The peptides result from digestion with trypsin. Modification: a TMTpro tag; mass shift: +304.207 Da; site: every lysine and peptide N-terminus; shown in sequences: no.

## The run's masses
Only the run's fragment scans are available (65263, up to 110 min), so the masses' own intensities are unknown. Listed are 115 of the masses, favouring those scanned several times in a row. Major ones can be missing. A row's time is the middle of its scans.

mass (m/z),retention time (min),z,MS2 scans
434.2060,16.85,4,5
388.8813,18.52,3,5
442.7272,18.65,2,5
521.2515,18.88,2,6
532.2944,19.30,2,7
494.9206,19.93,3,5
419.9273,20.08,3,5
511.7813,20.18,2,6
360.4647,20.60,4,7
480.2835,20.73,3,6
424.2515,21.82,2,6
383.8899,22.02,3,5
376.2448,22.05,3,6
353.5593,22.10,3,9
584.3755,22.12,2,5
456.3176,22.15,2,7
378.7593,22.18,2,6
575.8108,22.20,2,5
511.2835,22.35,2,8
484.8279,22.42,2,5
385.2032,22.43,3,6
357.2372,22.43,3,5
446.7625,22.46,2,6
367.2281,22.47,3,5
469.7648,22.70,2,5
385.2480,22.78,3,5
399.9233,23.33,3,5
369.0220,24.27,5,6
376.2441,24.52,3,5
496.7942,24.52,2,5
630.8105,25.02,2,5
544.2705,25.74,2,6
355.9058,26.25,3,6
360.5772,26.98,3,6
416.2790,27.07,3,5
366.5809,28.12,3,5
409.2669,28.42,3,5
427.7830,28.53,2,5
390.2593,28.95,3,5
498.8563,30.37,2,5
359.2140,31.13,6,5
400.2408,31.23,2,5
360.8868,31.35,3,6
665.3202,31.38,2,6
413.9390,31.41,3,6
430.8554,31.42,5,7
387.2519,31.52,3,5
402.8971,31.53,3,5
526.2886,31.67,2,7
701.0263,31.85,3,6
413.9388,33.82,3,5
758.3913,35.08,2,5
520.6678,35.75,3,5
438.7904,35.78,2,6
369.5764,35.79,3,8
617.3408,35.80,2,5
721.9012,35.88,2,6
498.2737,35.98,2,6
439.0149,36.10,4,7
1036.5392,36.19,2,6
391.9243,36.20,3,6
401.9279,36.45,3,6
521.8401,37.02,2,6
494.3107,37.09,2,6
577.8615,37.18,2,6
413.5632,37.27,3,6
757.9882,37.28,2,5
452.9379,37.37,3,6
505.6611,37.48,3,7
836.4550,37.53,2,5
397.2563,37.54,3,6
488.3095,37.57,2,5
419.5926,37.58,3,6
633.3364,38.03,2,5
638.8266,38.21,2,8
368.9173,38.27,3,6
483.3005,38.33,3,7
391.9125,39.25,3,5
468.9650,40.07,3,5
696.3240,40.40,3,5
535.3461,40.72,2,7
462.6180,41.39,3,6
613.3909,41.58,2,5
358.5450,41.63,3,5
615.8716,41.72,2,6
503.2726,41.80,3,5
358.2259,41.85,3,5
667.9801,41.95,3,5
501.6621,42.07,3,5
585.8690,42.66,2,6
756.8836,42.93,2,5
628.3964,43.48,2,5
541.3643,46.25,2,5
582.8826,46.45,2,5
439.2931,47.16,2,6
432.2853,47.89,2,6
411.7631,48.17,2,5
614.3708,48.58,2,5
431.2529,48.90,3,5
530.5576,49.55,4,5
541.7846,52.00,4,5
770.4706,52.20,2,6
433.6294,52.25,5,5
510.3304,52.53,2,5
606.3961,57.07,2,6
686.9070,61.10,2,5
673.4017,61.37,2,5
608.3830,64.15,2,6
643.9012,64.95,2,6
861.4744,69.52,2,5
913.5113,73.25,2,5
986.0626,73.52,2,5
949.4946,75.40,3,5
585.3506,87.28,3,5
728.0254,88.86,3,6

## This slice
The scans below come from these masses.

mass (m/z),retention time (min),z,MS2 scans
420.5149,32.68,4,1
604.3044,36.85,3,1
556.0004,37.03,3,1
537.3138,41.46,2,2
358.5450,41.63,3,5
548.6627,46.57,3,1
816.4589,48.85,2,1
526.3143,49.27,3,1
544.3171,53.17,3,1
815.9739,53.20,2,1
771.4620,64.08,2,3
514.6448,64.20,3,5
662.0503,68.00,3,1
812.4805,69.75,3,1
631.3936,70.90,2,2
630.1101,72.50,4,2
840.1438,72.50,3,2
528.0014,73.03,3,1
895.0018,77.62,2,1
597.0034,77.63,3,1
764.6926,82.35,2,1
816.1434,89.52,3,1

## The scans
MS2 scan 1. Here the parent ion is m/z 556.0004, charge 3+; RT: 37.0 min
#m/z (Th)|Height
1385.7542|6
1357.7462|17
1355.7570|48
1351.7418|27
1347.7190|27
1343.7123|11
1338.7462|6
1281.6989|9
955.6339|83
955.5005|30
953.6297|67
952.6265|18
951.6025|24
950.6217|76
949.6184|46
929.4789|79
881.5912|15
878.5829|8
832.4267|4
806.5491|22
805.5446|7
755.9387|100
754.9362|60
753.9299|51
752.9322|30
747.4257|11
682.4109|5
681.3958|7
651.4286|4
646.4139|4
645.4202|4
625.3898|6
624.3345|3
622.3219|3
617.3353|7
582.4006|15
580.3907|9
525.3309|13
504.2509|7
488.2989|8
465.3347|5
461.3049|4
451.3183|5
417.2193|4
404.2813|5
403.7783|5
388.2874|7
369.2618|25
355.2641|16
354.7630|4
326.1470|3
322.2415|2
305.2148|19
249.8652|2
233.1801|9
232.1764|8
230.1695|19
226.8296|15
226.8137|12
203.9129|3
Peptide call: KPSQLSGGQR
ID confidence: very likely
Other candidates: none found
Peak assignments: y9 = 929.4789, b1^2 = 369.2618, intact tag = 305.2148, b4^2 = 525.3309, y6 = 617.3353, y5 = 504.2509, b6^2 = 625.3898, b8^2 = 682.4109, y8 = 832.4267, y4 = 417.2193, b3^2 = 461.3049

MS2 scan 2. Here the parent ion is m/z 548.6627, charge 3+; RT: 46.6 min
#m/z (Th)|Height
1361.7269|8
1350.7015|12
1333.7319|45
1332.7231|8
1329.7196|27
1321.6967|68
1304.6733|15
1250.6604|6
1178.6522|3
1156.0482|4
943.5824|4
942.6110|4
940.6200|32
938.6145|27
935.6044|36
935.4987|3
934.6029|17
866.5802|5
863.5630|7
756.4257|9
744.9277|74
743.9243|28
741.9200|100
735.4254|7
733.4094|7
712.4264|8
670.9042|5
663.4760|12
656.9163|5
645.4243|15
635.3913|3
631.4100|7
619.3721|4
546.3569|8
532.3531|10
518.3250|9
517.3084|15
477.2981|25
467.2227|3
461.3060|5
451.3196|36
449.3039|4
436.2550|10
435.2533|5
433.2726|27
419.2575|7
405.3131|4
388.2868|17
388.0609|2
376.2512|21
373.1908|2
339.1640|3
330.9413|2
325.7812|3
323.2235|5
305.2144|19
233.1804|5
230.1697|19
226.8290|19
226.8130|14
Peptide call: NVIKNYER
ID confidence: very likely
Other candidates: none found
Peak assignments: intact tag = 305.2144, b4^2 = 532.3531, b2 = 518.3250, b1 = 419.2575, b7^2 = 735.4254, b3 = 631.4100, b6^2 = 670.9042, y3 = 467.2227

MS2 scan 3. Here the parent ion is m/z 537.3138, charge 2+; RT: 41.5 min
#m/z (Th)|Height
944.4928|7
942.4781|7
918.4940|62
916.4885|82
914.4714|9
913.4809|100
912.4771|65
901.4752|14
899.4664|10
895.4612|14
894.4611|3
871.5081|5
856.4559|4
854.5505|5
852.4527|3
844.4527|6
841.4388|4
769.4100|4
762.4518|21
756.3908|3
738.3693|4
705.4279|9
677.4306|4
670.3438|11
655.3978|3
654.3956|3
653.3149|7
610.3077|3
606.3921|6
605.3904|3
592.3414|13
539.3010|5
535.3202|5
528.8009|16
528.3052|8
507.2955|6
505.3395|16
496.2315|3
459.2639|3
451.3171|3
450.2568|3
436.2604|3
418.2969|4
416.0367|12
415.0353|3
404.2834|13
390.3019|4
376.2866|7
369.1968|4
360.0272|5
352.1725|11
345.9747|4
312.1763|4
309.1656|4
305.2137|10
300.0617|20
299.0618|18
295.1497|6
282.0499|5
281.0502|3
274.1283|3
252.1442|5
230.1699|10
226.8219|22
Peptide call: VMGIGHR
ID confidence: near certain
Other candidates: none found
Peak assignments: b5 = 762.4518, parent-17^2 = 528.8009, b3 = 592.3414, b1 = 404.2834, y3-17 = 352.1725, y6 = 670.3438, intact tag = 305.2137, b4 = 705.4279, parent-18^2 = 528.3052, a1 = 376.2866, y6-17 = 653.3149, y2-17 = 295.1497, y5 = 539.3010, b2 = 535.3202, a4 = 677.4306, y3 = 369.1968, y2 = 312.1763, b6^2 = 450.2568

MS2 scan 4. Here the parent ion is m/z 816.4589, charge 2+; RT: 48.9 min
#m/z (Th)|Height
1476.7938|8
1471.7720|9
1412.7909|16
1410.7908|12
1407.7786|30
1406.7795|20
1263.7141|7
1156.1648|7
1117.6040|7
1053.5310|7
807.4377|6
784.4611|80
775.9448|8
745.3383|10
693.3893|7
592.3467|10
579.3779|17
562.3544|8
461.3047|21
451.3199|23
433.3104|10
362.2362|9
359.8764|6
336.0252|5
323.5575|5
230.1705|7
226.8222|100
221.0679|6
Peptide call: GVMTNM(ox)VQK
ID confidence: near certain
Other candidates: none found
Peak assignments: parent-64^2 = 784.4611, y1 = 451.3199, b2 = 461.3047, y2 = 579.3779, b3 = 592.3467, a2 = 433.3104, b1 = 362.2362, y2-17 = 562.3544, b8-64 = 1117.6040, b7 = 1053.5310, b4 = 693.3893, b5 = 807.4377

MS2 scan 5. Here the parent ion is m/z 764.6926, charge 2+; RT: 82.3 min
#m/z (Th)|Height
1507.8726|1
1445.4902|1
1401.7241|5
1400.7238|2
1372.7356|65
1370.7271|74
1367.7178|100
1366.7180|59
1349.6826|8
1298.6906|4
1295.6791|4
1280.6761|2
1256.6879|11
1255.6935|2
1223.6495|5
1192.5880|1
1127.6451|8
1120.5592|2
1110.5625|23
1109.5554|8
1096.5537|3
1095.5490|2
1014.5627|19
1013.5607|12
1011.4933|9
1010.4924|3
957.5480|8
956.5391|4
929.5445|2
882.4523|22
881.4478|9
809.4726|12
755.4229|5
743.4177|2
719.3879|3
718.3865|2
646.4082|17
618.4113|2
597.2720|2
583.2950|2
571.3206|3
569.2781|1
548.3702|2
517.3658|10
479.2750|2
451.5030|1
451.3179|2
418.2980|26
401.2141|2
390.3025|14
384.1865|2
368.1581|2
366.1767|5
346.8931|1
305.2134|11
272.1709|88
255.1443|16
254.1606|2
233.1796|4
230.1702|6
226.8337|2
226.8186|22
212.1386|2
Peptide call: no confident match
Part of the spectrum fits: IVEYFGIEPR/2 at m/z 763.93, with y2 = 272.1709, y3 = 401.2141, b2 = 517.3658, y5 = 571.3206, b3 = 646.4082, y6 = 718.3865, b4 = 809.4726, y7 = 881.4478, b5 = 956.5391, y8 = 1010.4924, b6 = 1013.5607, y9 = 1109.5554, b8 = 1255.6935

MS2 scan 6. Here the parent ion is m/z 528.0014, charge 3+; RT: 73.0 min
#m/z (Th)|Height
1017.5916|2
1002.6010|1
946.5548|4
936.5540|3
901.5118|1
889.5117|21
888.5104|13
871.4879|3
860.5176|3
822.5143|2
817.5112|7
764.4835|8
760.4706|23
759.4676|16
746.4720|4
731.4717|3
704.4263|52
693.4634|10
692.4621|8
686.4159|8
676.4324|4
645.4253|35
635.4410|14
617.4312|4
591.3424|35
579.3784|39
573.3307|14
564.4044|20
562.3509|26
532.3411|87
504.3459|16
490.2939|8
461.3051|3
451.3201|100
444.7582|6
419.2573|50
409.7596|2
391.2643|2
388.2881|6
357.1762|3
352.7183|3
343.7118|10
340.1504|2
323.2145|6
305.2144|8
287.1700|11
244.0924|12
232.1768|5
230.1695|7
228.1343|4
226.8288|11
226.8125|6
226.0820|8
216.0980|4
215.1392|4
Peptide call: NATLIEAIK isolated at M+1
ID confidence: near certain
Other candidates: none found
Peak assignments: y1 = 451.3201, b4 = 704.4263, b1 = 419.2573, b3 = 591.3424, y2 = 564.4044, y3 = 635.4410, b3-18 = 573.3307, intact tag = 305.2144, b4-18 = 686.4159, y4 = 764.4835, b2 = 490.2939, b5 = 817.5112, internal-TL = 215.1392, b6 = 946.5548, y4-18 = 746.4720, a4 = 676.4324, y3-18 = 617.4312, b7 = 1017.5916, a1 = 391.2643

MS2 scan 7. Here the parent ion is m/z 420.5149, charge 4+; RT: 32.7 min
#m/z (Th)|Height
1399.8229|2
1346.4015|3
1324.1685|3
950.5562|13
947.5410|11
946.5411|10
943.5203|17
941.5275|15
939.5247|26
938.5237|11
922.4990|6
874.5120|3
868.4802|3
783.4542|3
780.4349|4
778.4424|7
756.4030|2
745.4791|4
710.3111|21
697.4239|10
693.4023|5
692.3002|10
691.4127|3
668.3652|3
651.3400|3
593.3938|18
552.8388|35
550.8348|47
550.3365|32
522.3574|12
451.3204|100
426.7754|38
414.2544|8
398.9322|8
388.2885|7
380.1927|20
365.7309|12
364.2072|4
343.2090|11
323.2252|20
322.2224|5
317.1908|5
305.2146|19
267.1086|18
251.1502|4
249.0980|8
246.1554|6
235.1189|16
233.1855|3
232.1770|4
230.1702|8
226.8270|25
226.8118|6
Peptide call: KDPHAAK
ID confidence: near certain
Other candidates: none found
Peak assignments: y1 = 451.3204, b2^2 = 426.7754, intact tag = 305.2146, y3 = 593.3938, y2 = 522.3574, y4^2 = 365.7309, y5^2 = 414.2544

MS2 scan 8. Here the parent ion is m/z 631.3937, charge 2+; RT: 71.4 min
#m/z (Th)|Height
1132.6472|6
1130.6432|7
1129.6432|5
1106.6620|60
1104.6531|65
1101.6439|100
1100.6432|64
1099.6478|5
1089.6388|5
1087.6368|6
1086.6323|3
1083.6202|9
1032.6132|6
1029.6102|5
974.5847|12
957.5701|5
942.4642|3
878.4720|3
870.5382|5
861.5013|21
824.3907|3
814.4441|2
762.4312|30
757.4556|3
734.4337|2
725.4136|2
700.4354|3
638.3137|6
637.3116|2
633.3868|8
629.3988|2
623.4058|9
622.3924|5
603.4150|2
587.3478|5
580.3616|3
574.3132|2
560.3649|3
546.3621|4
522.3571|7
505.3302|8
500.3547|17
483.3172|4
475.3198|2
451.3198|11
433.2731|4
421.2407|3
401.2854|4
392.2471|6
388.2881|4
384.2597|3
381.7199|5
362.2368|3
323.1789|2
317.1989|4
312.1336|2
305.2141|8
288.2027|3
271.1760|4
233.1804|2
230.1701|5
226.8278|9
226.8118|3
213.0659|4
Peptide call: SLQEVLLR
ID confidence: near certain
Other candidates: none found
Peak assignments: b4 = 762.4312, b5 = 861.5013, y4 = 500.3547, b6 = 974.5847, b3 = 633.3868, intact tag = 305.2141, b2 = 505.3302, b1 = 392.2471, parent-18^2 = 622.3924, y7 = 870.5382, y2-17 = 271.1760, y3 = 401.2854, y3-17 = 384.2597, y6 = 757.4556, y2 = 288.2027, a4 = 734.4337, y5 = 629.3988

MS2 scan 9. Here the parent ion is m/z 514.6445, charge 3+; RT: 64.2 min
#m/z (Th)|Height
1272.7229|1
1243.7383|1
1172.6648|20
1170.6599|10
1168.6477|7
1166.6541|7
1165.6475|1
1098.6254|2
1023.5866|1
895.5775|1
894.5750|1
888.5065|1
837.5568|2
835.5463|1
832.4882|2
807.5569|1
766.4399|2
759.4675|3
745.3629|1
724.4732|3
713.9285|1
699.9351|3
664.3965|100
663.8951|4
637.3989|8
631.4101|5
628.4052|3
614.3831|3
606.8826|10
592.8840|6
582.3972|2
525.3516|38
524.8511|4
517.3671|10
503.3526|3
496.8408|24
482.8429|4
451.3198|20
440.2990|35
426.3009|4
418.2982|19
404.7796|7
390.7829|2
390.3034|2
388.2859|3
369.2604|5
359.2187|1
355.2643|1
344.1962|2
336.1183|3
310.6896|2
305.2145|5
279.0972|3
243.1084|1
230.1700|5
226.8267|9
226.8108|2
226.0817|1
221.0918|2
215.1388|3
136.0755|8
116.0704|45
Peptide call: KAALGYDVP
ID confidence: near certain
Other candidates: none found
Peak assignments: b7^2 = 664.3965, y1 = 116.0704, b5^2 = 525.3516, b3^2 = 440.2990, b4^2 = 496.8408, b6^2 = 606.8826, Imm-Y = 136.0755, b2^2 = 404.7796, intact tag = 305.2145, b1^2 = 369.2604, internal-GYD = 336.1183, y2 = 215.1388, internal-YD = 279.0972, internal-GY = 221.0918, b8^2 = 713.9285

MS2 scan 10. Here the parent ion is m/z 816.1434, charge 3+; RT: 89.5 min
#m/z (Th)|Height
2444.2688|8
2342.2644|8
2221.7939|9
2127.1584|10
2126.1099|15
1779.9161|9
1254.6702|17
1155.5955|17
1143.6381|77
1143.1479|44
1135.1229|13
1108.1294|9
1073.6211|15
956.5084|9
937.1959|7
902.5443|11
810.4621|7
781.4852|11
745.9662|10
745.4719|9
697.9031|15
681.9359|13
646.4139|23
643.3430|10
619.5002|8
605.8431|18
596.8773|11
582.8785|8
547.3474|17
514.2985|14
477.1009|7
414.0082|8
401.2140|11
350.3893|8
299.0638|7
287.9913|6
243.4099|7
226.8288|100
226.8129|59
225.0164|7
Peptide call: NIKEVVAQAIEELPER
ID confidence: near certain
Other candidates: none found
Peak assignments: b6^2 = 646.4139, y11 = 1254.6702, y10 = 1155.5955, b4^2 = 547.3474, y4 = 514.2985, b7^2 = 681.9359, b11^2 = 902.5443, y3 = 401.2140, b5^2 = 596.8773, b9^2 = 781.4852, y5 = 643.3430, b8^2 = 745.9662, y8 = 956.5084, parent-17^3 = 810.4621

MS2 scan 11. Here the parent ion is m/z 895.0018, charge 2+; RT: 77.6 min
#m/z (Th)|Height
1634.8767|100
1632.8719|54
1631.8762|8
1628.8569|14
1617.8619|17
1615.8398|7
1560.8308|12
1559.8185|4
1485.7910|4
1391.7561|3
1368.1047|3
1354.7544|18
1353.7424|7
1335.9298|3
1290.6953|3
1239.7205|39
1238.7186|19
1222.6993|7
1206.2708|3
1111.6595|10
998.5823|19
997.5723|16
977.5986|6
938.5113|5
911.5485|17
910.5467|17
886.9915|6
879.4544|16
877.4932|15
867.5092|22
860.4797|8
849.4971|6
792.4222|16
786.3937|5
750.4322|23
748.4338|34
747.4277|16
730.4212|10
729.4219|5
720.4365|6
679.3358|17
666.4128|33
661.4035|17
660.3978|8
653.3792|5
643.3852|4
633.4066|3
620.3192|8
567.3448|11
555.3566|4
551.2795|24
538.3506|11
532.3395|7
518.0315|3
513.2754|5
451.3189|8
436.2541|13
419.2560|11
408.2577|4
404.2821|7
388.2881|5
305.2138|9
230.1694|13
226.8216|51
Peptide call: MDQISPGLLNQIR
ID confidence: near certain
Other candidates: none found
Peak assignments: b2 = 551.2795, y11 = 1238.7186, y9 13C = 998.5823, y8 13C = 911.5485, b3 = 679.3358, y8 = 910.5467, b4 = 792.4222, y9 = 997.5723, b5 = 879.4544, b1 = 436.2541, intact tag = 305.2138, y12 = 1353.7424, y4-17 = 513.2754, y5 = 643.3852, a1 = 408.2577

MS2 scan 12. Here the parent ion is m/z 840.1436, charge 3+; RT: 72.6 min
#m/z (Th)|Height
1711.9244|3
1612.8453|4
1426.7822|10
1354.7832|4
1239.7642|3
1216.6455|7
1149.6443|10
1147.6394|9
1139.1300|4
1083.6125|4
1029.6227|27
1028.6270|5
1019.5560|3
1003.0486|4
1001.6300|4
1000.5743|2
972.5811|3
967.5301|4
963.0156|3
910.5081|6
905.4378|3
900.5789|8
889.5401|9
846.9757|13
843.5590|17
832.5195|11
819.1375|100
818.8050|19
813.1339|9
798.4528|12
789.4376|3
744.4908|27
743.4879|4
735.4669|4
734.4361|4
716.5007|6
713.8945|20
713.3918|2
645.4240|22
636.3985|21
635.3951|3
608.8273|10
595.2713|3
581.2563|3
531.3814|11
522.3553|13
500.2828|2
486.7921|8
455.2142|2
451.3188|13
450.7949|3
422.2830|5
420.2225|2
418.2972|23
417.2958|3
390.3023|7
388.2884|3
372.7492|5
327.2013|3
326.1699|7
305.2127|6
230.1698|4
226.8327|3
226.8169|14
Peptide call: IINVIGEPIDEMGPVNAK isolated at M+1
ID confidence: near certain
Other candidates: none found
Peak assignments: b4 = 744.4908, b1 = 418.2972, b3 = 645.4240, y3 = 636.3985, y1 = 451.3188, y2 = 522.3553, y5 = 832.5195, b2 = 531.3814, y6 = 889.5401, internal-PID = 326.1699, a1 = 390.3023, a4 = 716.5007, intact tag = 305.2127, y4 = 735.4669, internal-INV = 327.2013, internal-EPID = 455.2142

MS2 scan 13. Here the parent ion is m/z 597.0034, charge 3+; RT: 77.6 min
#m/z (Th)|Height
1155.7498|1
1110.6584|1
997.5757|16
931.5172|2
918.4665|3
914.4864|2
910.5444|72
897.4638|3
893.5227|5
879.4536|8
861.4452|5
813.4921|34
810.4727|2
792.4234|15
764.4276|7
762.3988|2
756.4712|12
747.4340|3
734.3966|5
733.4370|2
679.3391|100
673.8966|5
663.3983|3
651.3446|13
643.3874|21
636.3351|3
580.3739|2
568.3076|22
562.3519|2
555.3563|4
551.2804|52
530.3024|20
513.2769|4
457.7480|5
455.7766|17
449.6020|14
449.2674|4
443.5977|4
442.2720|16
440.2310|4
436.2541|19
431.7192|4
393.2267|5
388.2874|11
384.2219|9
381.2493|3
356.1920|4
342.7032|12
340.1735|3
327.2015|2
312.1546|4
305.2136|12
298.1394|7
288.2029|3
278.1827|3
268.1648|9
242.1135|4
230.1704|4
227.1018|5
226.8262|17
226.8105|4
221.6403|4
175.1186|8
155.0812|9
Same neutral mass as scan 11, at another charge and at about the same time. Shared peaks include scan 11's b1, b2, b3, b4, b5, y5, y8 and y9.
Peptide call: MDQISPGLLNQIR
ID confidence: near certain
Other candidates: none found
Peak assignments: b3 = 679.3391, y8 = 910.5444, b2 = 551.2804, y7 = 813.4921, y5 = 643.3874, y4 = 530.3024, b1 = 436.2541, y8^2 = 455.7766, y9 = 997.5757, b4 = 792.4234, a3 = 651.3446, intact tag = 305.2136, y6 = 756.4712, internal-PGL = 268.1648, internal-PG = 155.0812, y1 = 175.1186, b5 = 879.4536, a4 = 764.4276, y8-17 = 893.5227, b5-18 = 861.4452, internal-SPG = 242.1135, internal-LNQ = 356.1920, y4-17 = 513.2769, y2 = 288.2029, internal-PGLL = 381.2493, y10 = 1110.6584

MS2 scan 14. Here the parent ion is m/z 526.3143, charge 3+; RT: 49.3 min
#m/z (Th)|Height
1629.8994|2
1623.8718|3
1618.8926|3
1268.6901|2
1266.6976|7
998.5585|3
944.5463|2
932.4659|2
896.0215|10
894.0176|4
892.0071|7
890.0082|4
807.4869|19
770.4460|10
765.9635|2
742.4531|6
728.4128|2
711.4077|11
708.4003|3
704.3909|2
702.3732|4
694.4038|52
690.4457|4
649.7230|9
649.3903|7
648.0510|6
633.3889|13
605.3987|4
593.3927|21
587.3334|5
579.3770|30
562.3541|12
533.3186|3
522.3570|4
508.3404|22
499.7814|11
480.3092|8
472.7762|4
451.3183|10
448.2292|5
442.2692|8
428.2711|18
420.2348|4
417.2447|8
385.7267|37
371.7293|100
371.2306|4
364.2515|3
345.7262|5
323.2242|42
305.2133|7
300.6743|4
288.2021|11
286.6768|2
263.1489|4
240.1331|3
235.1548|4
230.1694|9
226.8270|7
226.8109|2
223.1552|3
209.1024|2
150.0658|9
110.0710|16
Peptide call: GISAHIDAGK
ID confidence: near certain
Other candidates: none found
Peak assignments: y4 = 694.4038, b5^2 = 385.7267, y3 = 579.3770, y2 = 508.3404, y5 = 807.4869, Imm-H = 110.0710, b4 = 633.3889, b3 = 562.3541, b7^2 = 499.7814, b5 = 770.4460, y1 = 451.3183, b6^2 = 442.2692, intact tag = 305.2133, a5 = 742.4531, y6^2 = 472.7762, b7 = 998.5585, y6 = 944.5463

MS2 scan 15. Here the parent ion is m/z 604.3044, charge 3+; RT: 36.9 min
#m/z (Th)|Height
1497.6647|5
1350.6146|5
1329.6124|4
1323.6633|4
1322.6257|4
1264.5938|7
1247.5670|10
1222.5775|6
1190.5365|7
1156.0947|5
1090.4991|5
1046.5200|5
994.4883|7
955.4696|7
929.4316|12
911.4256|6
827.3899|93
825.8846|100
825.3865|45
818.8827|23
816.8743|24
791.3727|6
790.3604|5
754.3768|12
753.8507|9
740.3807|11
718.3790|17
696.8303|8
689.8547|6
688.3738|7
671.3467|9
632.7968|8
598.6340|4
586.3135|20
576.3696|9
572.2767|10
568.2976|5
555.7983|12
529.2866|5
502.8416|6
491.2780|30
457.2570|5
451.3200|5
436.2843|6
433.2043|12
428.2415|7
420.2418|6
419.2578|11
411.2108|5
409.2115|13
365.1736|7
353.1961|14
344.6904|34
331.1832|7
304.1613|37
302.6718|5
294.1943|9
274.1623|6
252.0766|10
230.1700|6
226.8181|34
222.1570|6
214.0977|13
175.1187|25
Peptide call: NQGGGFEEVREER
ID confidence: near certain
Other candidates: none found
Peak assignments: y2 = 304.1613, y5^2 = 344.6904, y1 = 175.1187, b5 = 718.3790, y6^2 = 409.2115, b11^2 = 754.3768, y7-17 = 929.4316, y3 = 433.2043, b1 = 419.2578, y11-17 = 1247.5670, y4-17 = 572.2767, y5-17 = 671.3467, y12^2 = 696.8303, y11^2 = 632.7968, b7 = 994.4883, y11 = 1264.5938, y5 = 688.3738, y10-17 = 1190.5365, b10^2 = 689.8547, parent-17^3 = 598.6340

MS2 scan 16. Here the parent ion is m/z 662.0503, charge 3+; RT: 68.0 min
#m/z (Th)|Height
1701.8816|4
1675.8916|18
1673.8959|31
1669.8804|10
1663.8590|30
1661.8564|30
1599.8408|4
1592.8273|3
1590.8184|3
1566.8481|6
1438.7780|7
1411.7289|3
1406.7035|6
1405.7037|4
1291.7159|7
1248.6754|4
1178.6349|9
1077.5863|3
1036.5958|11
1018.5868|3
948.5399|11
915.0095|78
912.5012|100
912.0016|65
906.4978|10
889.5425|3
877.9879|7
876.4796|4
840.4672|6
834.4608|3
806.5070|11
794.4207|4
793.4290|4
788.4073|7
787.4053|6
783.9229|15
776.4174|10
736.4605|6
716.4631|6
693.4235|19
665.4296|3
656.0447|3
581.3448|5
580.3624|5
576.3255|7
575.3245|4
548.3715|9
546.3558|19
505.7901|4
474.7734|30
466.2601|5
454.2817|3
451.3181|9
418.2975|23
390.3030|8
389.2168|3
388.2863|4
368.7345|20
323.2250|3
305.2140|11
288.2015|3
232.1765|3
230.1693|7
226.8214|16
Peptide call: IQFLTEPDREK
ID confidence: near certain
Other candidates: none found
Peak assignments: y5^2 = 474.7734, b1 = 418.2975, y3^2 = 368.7345, b2 = 546.3558, b3 = 693.4235, y10^2 = 783.9229, b6 = 1036.5958, intact tag = 305.2140, b4 = 806.5070, y5 = 948.5399, y1 = 451.3181, y7 = 1178.6349, a1 = 390.3030, y8 = 1291.7159, y9 = 1438.7780, y10 = 1566.8481, y3 = 736.4605, y5-17^2 = 466.2601, y2 = 580.3624, b8 = 1248.6754, b5-18 = 889.5425, a3 = 665.4296, b6-18 = 1018.5868, y6 = 1077.5863, y4-17 = 834.4608, parent-18^3 = 656.0447, internal-QFL = 389.2168

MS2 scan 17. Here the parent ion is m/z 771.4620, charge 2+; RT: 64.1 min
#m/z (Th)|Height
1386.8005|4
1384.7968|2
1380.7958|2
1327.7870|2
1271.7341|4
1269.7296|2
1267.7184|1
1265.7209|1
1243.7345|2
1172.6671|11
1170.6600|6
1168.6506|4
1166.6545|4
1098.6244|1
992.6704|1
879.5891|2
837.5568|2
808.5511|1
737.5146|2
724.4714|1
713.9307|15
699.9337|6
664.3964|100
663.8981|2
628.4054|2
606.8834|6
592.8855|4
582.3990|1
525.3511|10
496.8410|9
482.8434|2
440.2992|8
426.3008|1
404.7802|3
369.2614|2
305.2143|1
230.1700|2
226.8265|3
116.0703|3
The same neutral mass as scan 9, at another charge and at about the same time. The peaks in common include scan 9's b4^2, b5^2, b6^2, b7^2, b8^2 and y1.
Peptide call: KAALGYDVP
ID confidence: near certain
Other candidates: none found
Peak assignments: b7^2 = 664.3964, b8^2 = 713.9307, b5^2 = 525.3511, b4^2 = 496.8410, b6^2 = 606.8834, y1 = 116.0703, b7 = 1327.7870, b3 = 879.5891, b1 = 737.5146, intact tag = 305.2143, b4 = 992.6704, b2 = 808.5511

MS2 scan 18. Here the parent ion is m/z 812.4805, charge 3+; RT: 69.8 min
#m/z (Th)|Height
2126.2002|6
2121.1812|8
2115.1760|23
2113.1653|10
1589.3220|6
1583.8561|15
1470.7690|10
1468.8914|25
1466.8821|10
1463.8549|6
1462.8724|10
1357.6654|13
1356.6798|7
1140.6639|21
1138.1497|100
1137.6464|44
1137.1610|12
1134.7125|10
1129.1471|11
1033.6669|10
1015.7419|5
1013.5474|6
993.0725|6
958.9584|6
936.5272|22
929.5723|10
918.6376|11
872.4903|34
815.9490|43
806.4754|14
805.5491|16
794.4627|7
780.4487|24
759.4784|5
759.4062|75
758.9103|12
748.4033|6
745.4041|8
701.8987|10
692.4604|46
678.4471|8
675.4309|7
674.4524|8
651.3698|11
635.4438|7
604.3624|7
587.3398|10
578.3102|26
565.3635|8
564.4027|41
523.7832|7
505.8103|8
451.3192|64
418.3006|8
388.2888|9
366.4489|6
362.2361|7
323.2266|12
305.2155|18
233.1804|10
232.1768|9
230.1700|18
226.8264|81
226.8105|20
Peptide call: GTDKYQTDLIQLK
ID confidence: near certain
Other candidates: none found
Peak assignments: b8^2 = 759.4062, y1 = 451.3192, y3 = 692.4604, b9^2 = 815.9490, y2 = 564.4027, b10^2 = 872.4903, b3 = 578.3102, b11^2 = 936.5272, intact tag = 305.2155, y4 = 805.5491, parent-18^3 = 806.4754, b6^2 = 651.3698, y5 = 918.6376, y10^2 = 929.5723, b7^2 = 701.8987, b5^2 = 587.3398, y7 = 1134.7125, y6 = 1033.6669, b4^2 = 505.8103, y3-18 = 674.4524, y3-17 = 675.4309, b1 = 362.2361, b12^2 = 993.0725

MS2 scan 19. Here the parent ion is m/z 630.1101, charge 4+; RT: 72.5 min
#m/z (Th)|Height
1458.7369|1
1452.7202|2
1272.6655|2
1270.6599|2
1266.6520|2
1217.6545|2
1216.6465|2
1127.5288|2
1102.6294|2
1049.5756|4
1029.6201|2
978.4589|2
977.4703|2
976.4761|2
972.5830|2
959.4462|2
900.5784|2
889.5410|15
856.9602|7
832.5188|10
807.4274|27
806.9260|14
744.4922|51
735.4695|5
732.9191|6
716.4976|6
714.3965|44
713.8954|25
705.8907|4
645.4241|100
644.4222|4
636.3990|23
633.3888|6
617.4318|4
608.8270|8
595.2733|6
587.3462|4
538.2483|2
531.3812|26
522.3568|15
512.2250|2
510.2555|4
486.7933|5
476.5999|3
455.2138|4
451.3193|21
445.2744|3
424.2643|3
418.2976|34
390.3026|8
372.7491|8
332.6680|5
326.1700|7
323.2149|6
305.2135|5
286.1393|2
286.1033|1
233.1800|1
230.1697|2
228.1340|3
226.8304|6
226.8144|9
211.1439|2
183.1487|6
Peptide call: IINVIGEPIDEMGPVNAK
ID confidence: near certain
Other candidates: none found
Peak assignments: b3 = 645.4241, b4 = 744.4922, b1 = 418.2976, b2 = 531.3812, y3 = 636.3990, y1 = 451.3193, y6 = 889.5410, y2 = 522.3568, y5 = 832.5188, a1 = 390.3026, internal-PID = 326.1700, a4 = 716.4976, internal-PI-28 = 183.1487, intact tag = 305.2135, y4 = 735.4695, internal-EPID = 455.2138, a3 = 617.4318, internal-IN = 228.1340, y6^2 = 445.2744, internal-PI = 211.1439

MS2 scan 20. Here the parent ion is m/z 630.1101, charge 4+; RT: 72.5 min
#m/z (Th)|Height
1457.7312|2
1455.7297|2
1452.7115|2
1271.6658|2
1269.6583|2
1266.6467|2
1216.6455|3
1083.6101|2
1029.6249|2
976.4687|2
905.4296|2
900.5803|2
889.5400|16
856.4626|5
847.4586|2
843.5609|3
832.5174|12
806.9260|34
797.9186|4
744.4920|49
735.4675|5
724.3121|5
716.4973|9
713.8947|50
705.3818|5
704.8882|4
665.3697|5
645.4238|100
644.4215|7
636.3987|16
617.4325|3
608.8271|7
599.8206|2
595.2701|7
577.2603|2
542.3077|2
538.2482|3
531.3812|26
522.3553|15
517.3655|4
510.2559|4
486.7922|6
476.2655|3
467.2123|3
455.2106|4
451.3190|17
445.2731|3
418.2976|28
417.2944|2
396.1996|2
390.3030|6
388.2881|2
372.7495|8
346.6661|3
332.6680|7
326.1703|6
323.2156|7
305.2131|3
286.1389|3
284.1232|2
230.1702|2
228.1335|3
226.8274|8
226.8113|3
The same precursor as scan 19 and at about the same time. The peaks in common include scan 19's b4, y1, y2, y3, y4, y5, y6 and y6^2.
Peptide call: IINVIGEPIDEMGPVNAK
ID confidence: near certain
Other candidates: none found
Peak assignments: b3 = 645.4238, b4 = 744.4920, b1 = 418.2976, b2 = 531.3812, y1 = 451.3190, y6 = 889.5400, y3 = 636.3987, y2 = 522.3553, y5 = 832.5174, a4 = 716.4973, internal-PID = 326.1703, a1 = 390.3030, y4 = 735.4675, internal-EPID = 455.2106, a3 = 617.4325, intact tag = 305.2131, y6^2 = 445.2731, internal-IN = 228.1335, internal-GEP = 284.1232

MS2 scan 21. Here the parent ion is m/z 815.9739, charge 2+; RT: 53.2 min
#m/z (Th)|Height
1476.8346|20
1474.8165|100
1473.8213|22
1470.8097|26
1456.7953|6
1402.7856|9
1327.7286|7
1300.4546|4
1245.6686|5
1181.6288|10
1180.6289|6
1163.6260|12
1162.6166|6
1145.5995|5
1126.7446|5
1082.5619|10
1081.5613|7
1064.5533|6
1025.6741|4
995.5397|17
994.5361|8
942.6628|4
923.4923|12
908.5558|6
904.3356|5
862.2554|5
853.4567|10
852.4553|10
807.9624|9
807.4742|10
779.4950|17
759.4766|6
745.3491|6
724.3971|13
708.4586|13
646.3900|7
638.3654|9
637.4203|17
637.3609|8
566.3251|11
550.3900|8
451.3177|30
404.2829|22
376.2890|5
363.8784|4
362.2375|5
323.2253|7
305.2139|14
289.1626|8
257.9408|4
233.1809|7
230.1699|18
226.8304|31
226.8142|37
Peptide call: GGFASQAASVK
ID confidence: near certain
Other candidates: none found
Peak assignments: y1 = 451.3177, y3 = 637.4203, y5 = 779.4950, intact tag = 305.2139, y4 = 708.4586, b5 = 724.3971, b7 = 923.4923, b3 = 566.3251, b9 13C = 1082.5619, b6 13C = 853.4567, b6 = 852.4553, b4 = 637.3609, y2 = 550.3900, b8 = 994.5361, b9 = 1081.5613, b10 = 1180.6289, b10-18 = 1162.6166, b1 = 362.2375

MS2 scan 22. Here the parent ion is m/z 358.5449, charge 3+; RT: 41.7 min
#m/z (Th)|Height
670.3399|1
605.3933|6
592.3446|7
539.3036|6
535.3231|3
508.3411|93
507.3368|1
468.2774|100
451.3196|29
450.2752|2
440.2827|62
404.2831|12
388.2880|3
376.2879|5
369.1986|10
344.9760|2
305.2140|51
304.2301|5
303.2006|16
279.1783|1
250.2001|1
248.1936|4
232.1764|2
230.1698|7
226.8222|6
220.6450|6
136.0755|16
Same neutral mass as scan 3, at another charge and at about the same time. Recurring here: scan 3's b1, b2, b3, y3, y5 and y6.
Peptide call: VMGIGHR
ID confidence: very likely
Other candidates: none found
Peak assignments: intact tag = 305.2140, b1 = 404.2831, y3 = 369.1986, b3 = 592.3446, y5 = 539.3036, a1 = 376.2879, b2 = 535.3231, y6 = 670.3399

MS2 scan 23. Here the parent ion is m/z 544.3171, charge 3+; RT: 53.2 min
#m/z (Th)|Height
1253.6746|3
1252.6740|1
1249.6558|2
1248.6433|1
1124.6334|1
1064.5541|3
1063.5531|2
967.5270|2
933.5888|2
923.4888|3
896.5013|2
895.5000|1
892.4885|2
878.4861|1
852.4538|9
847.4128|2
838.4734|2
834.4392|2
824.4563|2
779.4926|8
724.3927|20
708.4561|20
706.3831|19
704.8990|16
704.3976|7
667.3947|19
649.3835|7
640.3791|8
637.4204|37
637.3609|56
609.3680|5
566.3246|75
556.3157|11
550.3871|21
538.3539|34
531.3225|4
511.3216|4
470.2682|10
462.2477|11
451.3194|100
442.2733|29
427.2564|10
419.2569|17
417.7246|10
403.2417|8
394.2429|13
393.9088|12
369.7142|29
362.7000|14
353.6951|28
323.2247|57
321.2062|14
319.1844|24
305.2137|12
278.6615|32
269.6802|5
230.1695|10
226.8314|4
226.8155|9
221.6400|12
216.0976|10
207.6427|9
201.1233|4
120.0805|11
The same neutral mass as scan 21, at another charge and at about the same time. The peaks in common include scan 21's b5, b6, b7, y1, y2, y3, y4 and y5.
Peptide call: GGFASQAASVK
ID confidence: near certain
Other candidates: none found
Peak assignments: y1 = 451.3194, b3 = 566.3246, b4 = 637.3609, y3 = 637.4204, y2 = 550.3871, y4 = 708.4561, b5 = 724.3927, b5-18 = 706.3831, b2 = 419.2569, intact tag = 305.2137, Imm-F = 120.0805, internal-SQ = 216.0976, b6 = 852.4538, y5 = 779.4926, a4 = 609.3680, b7 = 923.4888, b9-18 13C = 1064.5541, b6-18 = 834.4392, b9-18 = 1063.5531, a6 = 824.4563, a7 13C = 896.5013, a7 = 895.5000, y10-17 = 1252.6740

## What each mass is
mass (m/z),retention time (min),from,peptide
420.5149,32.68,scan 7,KDPHAAK
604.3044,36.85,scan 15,NQGGGFEEVREER
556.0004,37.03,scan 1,KPSQLSGGQR
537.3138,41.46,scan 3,VMGIGHR
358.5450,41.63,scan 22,VMGIGHR
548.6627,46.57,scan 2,NVIKNYER
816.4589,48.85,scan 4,GVMTNM(ox)VQK
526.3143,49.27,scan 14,GISAHIDAGK
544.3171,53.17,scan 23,GGFASQAASVK
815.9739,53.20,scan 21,GGFASQAASVK
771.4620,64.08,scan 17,KAALGYDVP
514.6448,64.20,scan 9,KAALGYDVP
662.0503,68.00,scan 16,IQFLTEPDREK
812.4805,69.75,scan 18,GTDKYQTDLIQLK
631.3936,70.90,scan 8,SLQEVLLR
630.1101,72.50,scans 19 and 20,IINVIGEPIDEMGPVNAK
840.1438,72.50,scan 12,IINVIGEPIDEMGPVNAK isolated at M+1
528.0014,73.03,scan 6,NATLIEAIK isolated at M+1
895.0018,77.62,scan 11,MDQISPGLLNQIR
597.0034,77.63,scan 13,MDQISPGLLNQIR
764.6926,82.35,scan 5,unknown
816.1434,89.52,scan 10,NIKEVVAQAIEELPER